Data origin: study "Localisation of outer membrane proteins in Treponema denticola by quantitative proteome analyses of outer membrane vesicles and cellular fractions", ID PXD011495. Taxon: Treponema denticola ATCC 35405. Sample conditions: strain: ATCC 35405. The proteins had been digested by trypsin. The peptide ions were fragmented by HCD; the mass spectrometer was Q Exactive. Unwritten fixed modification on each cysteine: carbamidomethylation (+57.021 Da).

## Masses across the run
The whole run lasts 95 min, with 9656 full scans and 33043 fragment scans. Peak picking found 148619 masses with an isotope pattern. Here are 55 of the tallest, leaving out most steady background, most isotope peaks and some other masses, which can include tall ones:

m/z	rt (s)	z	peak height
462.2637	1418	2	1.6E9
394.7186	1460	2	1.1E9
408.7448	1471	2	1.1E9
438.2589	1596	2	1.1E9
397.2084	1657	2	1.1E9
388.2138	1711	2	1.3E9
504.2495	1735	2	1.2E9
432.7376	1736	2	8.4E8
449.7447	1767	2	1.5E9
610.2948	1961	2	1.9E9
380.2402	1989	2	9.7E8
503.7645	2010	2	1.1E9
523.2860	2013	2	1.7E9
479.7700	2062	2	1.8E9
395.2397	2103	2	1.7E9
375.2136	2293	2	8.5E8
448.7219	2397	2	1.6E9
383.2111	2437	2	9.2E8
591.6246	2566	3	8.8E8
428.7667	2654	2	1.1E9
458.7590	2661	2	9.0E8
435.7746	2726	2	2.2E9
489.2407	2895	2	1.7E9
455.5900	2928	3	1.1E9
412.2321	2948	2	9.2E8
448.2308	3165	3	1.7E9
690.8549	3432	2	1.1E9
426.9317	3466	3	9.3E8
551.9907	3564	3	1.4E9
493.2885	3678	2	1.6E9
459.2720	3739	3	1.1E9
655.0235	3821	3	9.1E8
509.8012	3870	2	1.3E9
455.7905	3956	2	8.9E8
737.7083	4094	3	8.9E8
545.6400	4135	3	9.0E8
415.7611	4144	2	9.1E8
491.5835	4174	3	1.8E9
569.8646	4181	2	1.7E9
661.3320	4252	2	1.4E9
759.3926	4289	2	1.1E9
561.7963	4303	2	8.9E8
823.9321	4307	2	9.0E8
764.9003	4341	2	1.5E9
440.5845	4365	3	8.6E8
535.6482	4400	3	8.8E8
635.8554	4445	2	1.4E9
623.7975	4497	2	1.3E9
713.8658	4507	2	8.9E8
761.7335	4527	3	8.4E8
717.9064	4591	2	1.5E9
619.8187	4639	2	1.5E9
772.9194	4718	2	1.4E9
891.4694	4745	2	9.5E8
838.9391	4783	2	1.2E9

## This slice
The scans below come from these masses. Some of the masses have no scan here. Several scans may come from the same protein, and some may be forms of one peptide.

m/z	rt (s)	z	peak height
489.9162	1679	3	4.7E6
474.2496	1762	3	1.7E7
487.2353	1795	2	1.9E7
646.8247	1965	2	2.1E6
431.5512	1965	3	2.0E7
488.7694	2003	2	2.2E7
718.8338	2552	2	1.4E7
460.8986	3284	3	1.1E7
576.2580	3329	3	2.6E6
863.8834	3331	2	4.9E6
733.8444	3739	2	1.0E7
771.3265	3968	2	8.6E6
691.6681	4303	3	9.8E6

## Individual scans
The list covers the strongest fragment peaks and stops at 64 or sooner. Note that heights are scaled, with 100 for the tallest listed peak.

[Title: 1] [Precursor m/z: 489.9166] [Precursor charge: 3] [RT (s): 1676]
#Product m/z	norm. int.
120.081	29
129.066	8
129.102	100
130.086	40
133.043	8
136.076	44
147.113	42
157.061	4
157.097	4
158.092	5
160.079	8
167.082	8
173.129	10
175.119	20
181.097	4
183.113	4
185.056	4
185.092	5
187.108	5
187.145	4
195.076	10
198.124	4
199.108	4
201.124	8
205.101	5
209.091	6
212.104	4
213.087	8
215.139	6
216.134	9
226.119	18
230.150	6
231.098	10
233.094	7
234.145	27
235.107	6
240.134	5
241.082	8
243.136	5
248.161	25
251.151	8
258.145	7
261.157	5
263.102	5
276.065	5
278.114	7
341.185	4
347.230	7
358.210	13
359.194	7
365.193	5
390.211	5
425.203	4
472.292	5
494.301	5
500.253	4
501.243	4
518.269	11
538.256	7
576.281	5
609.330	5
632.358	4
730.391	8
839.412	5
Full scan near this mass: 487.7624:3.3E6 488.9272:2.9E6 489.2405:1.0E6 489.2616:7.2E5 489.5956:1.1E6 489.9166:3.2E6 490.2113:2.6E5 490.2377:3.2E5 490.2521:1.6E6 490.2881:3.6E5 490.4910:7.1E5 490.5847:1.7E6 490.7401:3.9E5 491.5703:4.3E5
Interpretation: EENKKTEDFLSK
Reliability: secure
Source protein: prolyl oligopeptidase (TDE_1195, Q73NF8)
Peak assignments: 120.081 -> imm. F, 129.102 -> y_1-H2O, 130.086 -> y_1-NH3, 147.113 -> y_1, 216.134 -> y_2-H2O, 231.098 -> a_2, 234.145 -> y_2, 241.082 -> b_2-H2O, 341.185 -> internal KTE-H2O, 347.230 -> y_3, 359.194 -> internal KTE, 472.292 -> internal NKKT, 494.301 -> y_4, 609.330 -> y_5, 839.412 -> y_7

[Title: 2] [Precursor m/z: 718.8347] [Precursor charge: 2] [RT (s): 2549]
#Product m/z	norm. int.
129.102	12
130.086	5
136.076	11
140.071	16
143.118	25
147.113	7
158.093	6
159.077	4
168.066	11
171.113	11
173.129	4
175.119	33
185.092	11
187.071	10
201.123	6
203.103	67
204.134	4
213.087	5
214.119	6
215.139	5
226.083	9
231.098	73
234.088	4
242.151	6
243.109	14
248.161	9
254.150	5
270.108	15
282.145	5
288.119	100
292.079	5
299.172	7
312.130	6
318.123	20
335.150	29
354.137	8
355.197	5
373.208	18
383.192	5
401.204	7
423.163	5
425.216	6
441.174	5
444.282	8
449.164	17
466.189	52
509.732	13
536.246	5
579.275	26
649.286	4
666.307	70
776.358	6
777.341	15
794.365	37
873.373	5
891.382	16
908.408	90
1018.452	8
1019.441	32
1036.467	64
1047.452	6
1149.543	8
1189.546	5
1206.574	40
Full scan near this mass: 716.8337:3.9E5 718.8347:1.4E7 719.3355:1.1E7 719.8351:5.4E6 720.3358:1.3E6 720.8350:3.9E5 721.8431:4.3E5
Interpretation: TEGLQNQSIMCR
Reliability: secure
Source protein: prolyl oligopeptidase (TDE_1195, Q73NF8)
Peak assignments: 143.118 -> internal GL-CO, 158.093 -> y_1-NH3, 159.077 -> internal EG-CO, 171.113 -> internal GL, 173.129 -> internal SI-CO, 175.119 -> y_1, 187.071 -> internal EG, 201.123 -> internal SI, 203.103 -> a_2, 213.087 -> b_2-H2O, 231.098 -> b_2, 242.151 -> internal LQ, 243.109 -> internal QN, 270.108 -> b_3-H2O, 288.119 -> b_3, 292.079 -> internal MC, 299.172 -> internal GLQ, 318.123 -> y_2-NH3, 335.150 -> y_2, 373.208 -> a_4, 383.192 -> b_4-H2O, 401.204 -> b_4, 449.164 -> y_3-NH3, 466.189 -> y_3, 509.732 -> y_8-H2O^2, 579.275 -> y_4, 649.286 -> y_5-NH3, 666.307 -> y_5, 776.358 -> y_6-H2O, 777.341 -> y_6-NH3, 794.365 -> y_6, 891.382 -> y_7-NH3, 908.408 -> y_7, 1018.452 -> y_8-H2O, 1019.441 -> y_8-NH3, 1036.467 -> y_8, 1149.543 -> y_9, 1189.546 -> y_10-NH3, 1206.574 -> y_10

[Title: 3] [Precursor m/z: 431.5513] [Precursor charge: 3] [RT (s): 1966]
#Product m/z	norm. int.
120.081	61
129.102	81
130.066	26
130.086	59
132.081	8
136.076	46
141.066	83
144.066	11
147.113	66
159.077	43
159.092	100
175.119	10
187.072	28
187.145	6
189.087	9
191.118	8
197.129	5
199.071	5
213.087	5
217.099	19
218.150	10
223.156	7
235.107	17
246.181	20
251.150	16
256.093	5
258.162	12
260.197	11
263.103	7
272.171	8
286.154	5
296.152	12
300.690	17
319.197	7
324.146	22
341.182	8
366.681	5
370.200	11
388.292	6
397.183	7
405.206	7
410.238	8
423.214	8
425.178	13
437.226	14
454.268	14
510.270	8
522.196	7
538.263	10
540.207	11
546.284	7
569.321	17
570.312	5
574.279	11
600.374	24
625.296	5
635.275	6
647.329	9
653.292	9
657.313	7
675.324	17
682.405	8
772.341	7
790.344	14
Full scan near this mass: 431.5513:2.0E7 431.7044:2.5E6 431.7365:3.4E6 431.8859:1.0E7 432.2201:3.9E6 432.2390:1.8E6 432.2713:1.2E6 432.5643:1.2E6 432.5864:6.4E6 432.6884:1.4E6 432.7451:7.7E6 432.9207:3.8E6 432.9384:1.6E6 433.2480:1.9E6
Interpretation: ADTGEHIHWVK
Reliability: secure
Source protein: prolyl oligopeptidase (TDE_1195, Q73NF8)
Peak assignments: 129.102 -> y_1-H2O, 130.086 -> y_1-NH3, 147.113 -> y_1, 159.077 -> a_2, 159.092 -> imm. W, 187.072 -> b_2, 246.181 -> y_2, 410.238 -> y_6^2, 423.214 -> internal HWV, 425.178 -> internal TGEH, 569.321 -> y_4, 682.405 -> y_5

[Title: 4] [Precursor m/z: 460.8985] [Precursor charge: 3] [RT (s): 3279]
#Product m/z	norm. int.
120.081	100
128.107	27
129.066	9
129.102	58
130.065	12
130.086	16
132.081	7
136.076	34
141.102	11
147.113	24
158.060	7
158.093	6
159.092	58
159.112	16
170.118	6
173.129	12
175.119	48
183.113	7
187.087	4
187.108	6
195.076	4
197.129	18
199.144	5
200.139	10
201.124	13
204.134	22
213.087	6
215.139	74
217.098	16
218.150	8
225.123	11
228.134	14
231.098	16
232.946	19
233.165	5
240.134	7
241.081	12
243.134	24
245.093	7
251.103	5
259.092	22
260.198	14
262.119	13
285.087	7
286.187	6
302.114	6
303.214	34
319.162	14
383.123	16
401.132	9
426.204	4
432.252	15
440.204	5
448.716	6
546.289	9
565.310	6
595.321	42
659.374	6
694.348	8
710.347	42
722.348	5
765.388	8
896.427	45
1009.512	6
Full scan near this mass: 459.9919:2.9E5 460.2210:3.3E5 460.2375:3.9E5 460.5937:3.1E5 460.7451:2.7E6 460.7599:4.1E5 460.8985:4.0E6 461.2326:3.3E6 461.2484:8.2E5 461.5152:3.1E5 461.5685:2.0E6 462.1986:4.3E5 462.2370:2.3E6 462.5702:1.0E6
Interpretation: LEEIWDYEKR
Reliability: secure
Source protein: prolyl oligopeptidase (TDE_1195, Q73NF8)
Peak assignments: 136.076 -> imm. Y, 158.093 -> y_1-NH3, 159.092 -> imm. W, 175.119 -> y_1, 215.139 -> a_2, 225.123 -> b_2-H2O, 231.098 -> internal EE-CO, 241.081 -> internal EE-H2O, 243.134 -> b_2, 259.092 -> internal EE, 286.187 -> y_2-NH3, 302.114 -> internal WD, 303.214 -> y_2, 432.252 -> y_3, 440.204 -> y_6-NH3^2, 448.716 -> y_6^2, 595.321 -> y_4, 710.347 -> y_5, 896.427 -> y_6, 1009.512 -> y_7

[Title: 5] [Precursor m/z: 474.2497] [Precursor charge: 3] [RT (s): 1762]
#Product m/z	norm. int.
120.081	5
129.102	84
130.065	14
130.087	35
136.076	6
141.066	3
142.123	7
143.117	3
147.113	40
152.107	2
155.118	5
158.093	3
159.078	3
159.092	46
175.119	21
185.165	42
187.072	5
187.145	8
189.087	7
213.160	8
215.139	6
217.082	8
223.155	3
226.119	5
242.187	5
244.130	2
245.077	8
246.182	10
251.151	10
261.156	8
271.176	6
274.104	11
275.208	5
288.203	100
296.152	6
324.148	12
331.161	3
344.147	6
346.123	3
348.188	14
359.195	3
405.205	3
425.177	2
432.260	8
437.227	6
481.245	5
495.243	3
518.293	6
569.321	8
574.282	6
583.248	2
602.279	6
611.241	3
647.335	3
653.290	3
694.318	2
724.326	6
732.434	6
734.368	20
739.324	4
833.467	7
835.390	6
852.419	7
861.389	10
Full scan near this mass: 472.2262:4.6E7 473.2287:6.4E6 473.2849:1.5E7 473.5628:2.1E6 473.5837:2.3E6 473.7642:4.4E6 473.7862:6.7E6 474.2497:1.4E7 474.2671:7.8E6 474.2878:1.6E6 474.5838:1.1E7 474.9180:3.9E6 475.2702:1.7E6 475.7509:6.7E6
Against scan 3, this peptide measures about 128.10 Da heavier. The peaks in common include scan 3's y_1, y_2 and y_4.
Interpretation: KADTGEHIHWVK
Reliability: secure
Source protein: prolyl oligopeptidase (TDE_1195, Q73NF8)
Peak assignments: 129.102 -> y_1-H2O, 130.087 -> y_1-NH3, 147.113 -> y_1, 159.092 -> imm. W, 246.182 -> y_2, 274.104 -> internal DTG, 425.177 -> internal TGEH, 432.260 -> y_3, 437.227 -> internal IHW, 495.243 -> b_9^2, 569.321 -> y_4, 574.282 -> a_6, 602.279 -> b_6, 835.390 -> b_8-NH3, 852.419 -> b_8

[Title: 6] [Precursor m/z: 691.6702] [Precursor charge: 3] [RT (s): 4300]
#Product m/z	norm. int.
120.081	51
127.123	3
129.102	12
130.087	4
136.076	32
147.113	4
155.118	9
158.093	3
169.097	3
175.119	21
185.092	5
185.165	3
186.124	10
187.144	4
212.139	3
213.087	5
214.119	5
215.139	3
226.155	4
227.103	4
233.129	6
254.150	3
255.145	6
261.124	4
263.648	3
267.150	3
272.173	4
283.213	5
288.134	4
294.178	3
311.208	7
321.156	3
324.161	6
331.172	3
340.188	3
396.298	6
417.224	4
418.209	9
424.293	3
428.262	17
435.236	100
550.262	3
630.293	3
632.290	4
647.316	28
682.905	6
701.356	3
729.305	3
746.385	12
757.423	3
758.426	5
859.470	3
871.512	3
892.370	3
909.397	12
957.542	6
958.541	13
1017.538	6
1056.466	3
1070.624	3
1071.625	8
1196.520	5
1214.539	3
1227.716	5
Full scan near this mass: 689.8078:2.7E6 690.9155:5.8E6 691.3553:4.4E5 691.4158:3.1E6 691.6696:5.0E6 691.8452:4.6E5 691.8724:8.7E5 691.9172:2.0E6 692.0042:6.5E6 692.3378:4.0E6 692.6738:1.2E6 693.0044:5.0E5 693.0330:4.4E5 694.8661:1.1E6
Interpretation: KSDVSDNYFGTIVPDPYR
Reliability: secure
Source protein: prolyl oligopeptidase (TDE_1195, Q73NF8)
Peak assignments: 120.081 -> imm. F, 136.076 -> imm. Y, 158.093 -> y_1-NH3, 175.119 -> y_1, 185.092 -> internal PD-CO, 187.144 -> internal TI-CO, 213.087 -> internal PD, 215.139 -> internal TI, 233.129 -> internal PY-CO, 261.124 -> internal PY, 321.156 -> y_2-NH3, 324.161 -> y_5^2, 417.224 -> y_3-H2O, 418.209 -> y_3-NH3, 435.236 -> y_3, 550.262 -> y_4, 630.293 -> y_5-NH3, 632.290 -> b_6, 647.316 -> y_5, 729.305 -> b_7-NH3, 746.385 -> y_6, 859.470 -> y_7, 892.370 -> b_8-NH3, 909.397 -> b_8, 1017.538 -> y_9, 1056.466 -> b_9, 1196.520 -> b_11-H2O, 1214.539 -> b_11

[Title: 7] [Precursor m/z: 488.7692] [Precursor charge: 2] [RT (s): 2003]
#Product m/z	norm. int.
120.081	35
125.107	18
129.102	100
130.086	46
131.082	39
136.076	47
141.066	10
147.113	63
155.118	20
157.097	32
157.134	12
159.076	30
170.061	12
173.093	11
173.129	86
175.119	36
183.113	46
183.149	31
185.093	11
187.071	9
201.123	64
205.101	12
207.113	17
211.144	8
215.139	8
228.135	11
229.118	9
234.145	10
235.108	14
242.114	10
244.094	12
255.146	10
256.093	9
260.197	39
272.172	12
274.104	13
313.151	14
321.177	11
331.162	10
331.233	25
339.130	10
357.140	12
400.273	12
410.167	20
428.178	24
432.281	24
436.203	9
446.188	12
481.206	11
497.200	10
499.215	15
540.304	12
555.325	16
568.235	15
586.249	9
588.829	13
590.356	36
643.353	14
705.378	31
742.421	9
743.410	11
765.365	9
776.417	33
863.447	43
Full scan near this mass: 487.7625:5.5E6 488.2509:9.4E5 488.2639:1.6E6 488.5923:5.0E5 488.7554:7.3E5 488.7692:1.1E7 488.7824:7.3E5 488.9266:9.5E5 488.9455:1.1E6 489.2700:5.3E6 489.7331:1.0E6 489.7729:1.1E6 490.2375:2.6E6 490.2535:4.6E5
Interpretation: LSADGTTALK
Reliability: secure
Source protein: prolyl oligopeptidase (TDE_1195, Q73NF8)
Peak assignments: 129.102 -> y_1-H2O, 130.086 -> y_1-NH3, 147.113 -> y_1, 173.129 -> a_2, 183.113 -> b_2-H2O, 201.123 -> b_2, 244.094 -> internal ADG, 256.093 -> internal SAD-H2O, 260.197 -> y_2, 274.104 -> internal SAD, 331.162 -> internal GTTA, 331.233 -> y_3, 432.281 -> y_4, 590.356 -> y_6, 705.378 -> y_7, 776.417 -> y_8, 863.447 -> y_9

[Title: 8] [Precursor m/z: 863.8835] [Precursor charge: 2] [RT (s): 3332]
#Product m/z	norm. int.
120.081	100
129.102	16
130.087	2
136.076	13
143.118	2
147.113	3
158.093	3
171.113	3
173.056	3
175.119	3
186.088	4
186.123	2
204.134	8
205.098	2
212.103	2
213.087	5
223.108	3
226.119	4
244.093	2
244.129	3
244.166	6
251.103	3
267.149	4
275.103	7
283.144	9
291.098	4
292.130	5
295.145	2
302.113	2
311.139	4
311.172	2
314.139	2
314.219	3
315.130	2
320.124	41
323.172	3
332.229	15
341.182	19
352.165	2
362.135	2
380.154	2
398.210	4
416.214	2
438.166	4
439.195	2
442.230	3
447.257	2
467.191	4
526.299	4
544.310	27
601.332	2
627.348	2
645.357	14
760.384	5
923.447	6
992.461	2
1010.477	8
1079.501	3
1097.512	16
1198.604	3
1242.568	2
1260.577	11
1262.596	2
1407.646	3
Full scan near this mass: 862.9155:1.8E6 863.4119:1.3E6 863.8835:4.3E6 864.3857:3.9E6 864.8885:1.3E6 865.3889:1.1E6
Interpretation: DGFFYSSYDTPDKGK
Reliability: secure
Source protein: prolyl oligopeptidase (TDE_1195, Q73NF8)
Peak assignments: 120.081 -> imm. F, 129.102 -> y_1-H2O, 130.087 -> y_1-NH3, 136.076 -> imm. Y, 147.113 -> y_1, 173.056 -> b_2, 186.123 -> y_2-H2O, 204.134 -> y_2, 205.098 -> internal GF, 213.087 -> internal PD, 223.108 -> internal YS-CO, 244.129 -> internal DK, 251.103 -> internal YS, 267.149 -> internal FF-CO, 283.144 -> internal FY-CO, 292.130 -> a_3, 295.145 -> internal FF, 302.113 -> b_3-H2O, 311.139 -> internal FY, 314.219 -> y_3-H2O, 320.124 -> b_3, 332.229 -> y_3, 341.182 -> internal PDK, 352.165 -> internal GFF, 439.195 -> a_4, 442.230 -> internal TPDK, 447.257 -> y_4, 467.191 -> b_4, 526.299 -> y_5-H2O, 544.310 -> y_5, 627.348 -> y_6-H2O, 645.357 -> y_6, 760.384 -> y_7, 923.447 -> y_8, 992.461 -> y_9-H2O, 1010.477 -> y_9, 1079.501 -> y_10-H2O, 1097.512 -> y_10, 1242.568 -> y_11-H2O, 1260.577 -> y_11, 1407.646 -> y_12

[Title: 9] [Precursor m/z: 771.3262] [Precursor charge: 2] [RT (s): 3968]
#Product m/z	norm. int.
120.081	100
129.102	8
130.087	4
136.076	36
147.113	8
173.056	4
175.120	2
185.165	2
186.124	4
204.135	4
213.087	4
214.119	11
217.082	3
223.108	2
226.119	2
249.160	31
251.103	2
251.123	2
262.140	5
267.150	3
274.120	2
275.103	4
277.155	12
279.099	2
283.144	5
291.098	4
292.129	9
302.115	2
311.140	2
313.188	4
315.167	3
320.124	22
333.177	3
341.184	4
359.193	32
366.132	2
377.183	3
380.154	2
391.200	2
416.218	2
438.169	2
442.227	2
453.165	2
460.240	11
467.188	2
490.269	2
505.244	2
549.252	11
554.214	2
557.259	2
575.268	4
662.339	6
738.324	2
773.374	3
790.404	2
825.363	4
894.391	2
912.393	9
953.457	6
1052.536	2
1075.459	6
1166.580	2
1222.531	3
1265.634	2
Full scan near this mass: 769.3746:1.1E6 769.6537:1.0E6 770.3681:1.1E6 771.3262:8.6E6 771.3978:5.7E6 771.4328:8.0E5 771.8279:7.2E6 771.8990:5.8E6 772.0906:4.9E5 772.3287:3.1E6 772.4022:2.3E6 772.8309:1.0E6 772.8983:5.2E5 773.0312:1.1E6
Against scan 8, this peptide measures about 185.11 Da lighter. Shared peaks include that scan's b_2, b_3, b_4 and y_1. Moved by the same mass: scan 8's y_4 to 262.140 (y_2 here), y_5 to 359.193 (y_3 here), y_6 to 460.240 (y_4 here), y_7 to 575.268 (y_5 here), y_8 to 738.324 (y_6 here).
Interpretation: DGFFYSSYDTPDK
Reliability: secure
Source protein: prolyl oligopeptidase (TDE_1195, Q73NF8)
Peak assignments: 120.081 -> imm. F, 129.102 -> y_1-H2O, 130.087 -> y_1-NH3, 136.076 -> imm. Y, 147.113 -> y_1, 173.056 -> b_2, 213.087 -> internal PD, 217.082 -> internal DT, 223.108 -> internal YS-CO, 251.103 -> internal YS, 262.140 -> y_2, 279.099 -> internal YD, 283.144 -> internal FY-CO, 292.129 -> a_3, 302.115 -> b_3-H2O, 311.140 -> internal FY, 320.124 -> b_3, 341.184 -> y_3-H2O, 359.193 -> y_3, 366.132 -> internal SYD, 442.227 -> y_4-H2O, 453.165 -> internal SSYD, 460.240 -> y_4, 467.188 -> b_4, 557.259 -> y_5-H2O, 575.268 -> y_5, 738.324 -> y_6, 825.363 -> y_7, 894.391 -> y_8-H2O, 912.393 -> y_8, 1075.459 -> y_9, 1222.531 -> y_10

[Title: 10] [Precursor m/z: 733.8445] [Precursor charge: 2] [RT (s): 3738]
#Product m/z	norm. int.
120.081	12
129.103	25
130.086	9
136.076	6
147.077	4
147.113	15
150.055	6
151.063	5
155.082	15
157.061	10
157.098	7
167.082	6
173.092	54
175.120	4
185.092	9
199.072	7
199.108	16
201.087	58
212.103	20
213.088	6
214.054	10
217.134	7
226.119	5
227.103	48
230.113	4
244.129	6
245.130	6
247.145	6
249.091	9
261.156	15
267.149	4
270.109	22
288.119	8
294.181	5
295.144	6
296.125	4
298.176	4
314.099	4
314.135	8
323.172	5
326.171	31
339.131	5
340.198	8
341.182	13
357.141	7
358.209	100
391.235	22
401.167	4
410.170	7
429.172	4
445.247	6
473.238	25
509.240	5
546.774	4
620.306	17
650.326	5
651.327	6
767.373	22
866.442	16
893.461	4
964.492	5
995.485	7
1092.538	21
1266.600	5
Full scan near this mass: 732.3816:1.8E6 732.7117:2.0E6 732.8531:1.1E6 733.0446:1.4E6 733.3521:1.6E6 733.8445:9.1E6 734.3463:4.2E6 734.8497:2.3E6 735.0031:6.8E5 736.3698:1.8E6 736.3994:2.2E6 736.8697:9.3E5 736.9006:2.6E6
Interpretation: AESSPEVFFDPNK
Reliability: secure
Source protein: prolyl oligopeptidase (TDE_1195, Q73NF8)
Peak assignments: 120.081 -> imm. F, 129.103 -> y_1-H2O, 130.086 -> y_1-NH3, 147.113 -> y_1, 157.098 -> internal SP-CO, 167.082 -> internal SP-H2O, 173.092 -> a_2, 185.092 -> internal SP, 199.108 -> internal PE-CO, 201.087 -> b_2, 212.103 -> internal PN, 213.088 -> internal DP, 227.103 -> internal PE, 244.129 -> y_2-NH3, 247.145 -> internal VF, 261.156 -> y_2, 267.149 -> internal FF-CO, 270.109 -> b_3-H2O, 288.119 -> b_3, 295.144 -> internal FF, 296.125 -> internal SPE-H2O, 314.135 -> internal SPE, 326.171 -> internal PEV, 340.198 -> y_3-H2O, 341.182 -> y_3-NH3, 357.141 -> b_4-H2O, 358.209 -> y_3, 401.167 -> internal ESSP, 410.170 -> internal FFD, 473.238 -> y_4, 509.240 -> internal VFFD, 546.774 -> y_9^2, 620.306 -> y_5, 767.373 -> y_6, 866.442 -> y_7, 995.485 -> y_8, 1092.538 -> y_9, 1266.600 -> y_11

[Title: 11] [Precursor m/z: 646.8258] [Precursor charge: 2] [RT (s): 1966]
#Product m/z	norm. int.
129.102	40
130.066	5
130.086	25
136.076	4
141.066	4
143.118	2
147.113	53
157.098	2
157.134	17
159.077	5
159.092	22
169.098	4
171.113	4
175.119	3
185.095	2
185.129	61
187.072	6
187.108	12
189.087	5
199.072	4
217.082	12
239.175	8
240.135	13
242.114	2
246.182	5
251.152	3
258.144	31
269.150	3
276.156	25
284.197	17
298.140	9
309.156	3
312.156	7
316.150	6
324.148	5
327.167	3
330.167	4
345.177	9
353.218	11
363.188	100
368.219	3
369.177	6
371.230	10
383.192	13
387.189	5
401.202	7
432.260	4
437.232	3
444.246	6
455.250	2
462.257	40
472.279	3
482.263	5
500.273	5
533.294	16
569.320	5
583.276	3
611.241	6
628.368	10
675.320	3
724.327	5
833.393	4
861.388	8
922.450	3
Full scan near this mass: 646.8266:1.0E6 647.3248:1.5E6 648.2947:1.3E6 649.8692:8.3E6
The same neutral mass as scan 3, at another charge and at about the same time. The peaks in common include that scan's b_2, y_1, y_2 and y_4.
Interpretation: ADTGEHIHWVK
Reliability: secure
Source protein: prolyl oligopeptidase (TDE_1195, Q73NF8)
Peak assignments: 129.102 -> y_1-H2O, 130.086 -> y_1-NH3, 147.113 -> y_1, 159.077 -> a_2, 159.092 -> imm. W, 187.072 -> b_2, 246.182 -> y_2, 432.260 -> y_3, 569.320 -> y_4, 611.241 -> b_6, 724.327 -> b_7, 833.393 -> a_8, 861.388 -> b_8

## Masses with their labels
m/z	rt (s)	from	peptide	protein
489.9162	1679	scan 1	EENKKTEDFLSK	prolyl oligopeptidase (Q73NF8)
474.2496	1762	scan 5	KADTGEHIHWVK	prolyl oligopeptidase (Q73NF8)
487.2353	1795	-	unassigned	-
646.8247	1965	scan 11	ADTGEHIHWVK	prolyl oligopeptidase (Q73NF8)
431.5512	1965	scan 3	ADTGEHIHWVK	prolyl oligopeptidase (Q73NF8)
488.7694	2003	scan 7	LSADGTTALK	prolyl oligopeptidase (Q73NF8)
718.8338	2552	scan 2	TEGLQNQSIMCR	prolyl oligopeptidase (Q73NF8)
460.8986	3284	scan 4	LEEIWDYEKR	prolyl oligopeptidase (Q73NF8)
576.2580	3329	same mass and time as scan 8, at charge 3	DGFFYSSYDTPDKGK	prolyl oligopeptidase (Q73NF8)
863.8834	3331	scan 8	DGFFYSSYDTPDKGK	prolyl oligopeptidase (Q73NF8)
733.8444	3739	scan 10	AESSPEVFFDPNK	prolyl oligopeptidase (Q73NF8)
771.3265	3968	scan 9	DGFFYSSYDTPDK	prolyl oligopeptidase (Q73NF8)
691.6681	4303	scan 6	KSDVSDNYFGTIVPDPYR	prolyl oligopeptidase (Q73NF8)

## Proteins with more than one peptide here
- Scans 1, 2, 3, 4, 5, 6, 7, 8, 9, 10 and 11: 10 peptides of prolyl oligopeptidase (TDE_1195, Q73NF8). These scans cover residues 5-22, 38-49, 60-69, 84-95, 102-124, 157-168 and 177-191 of its 685 residues.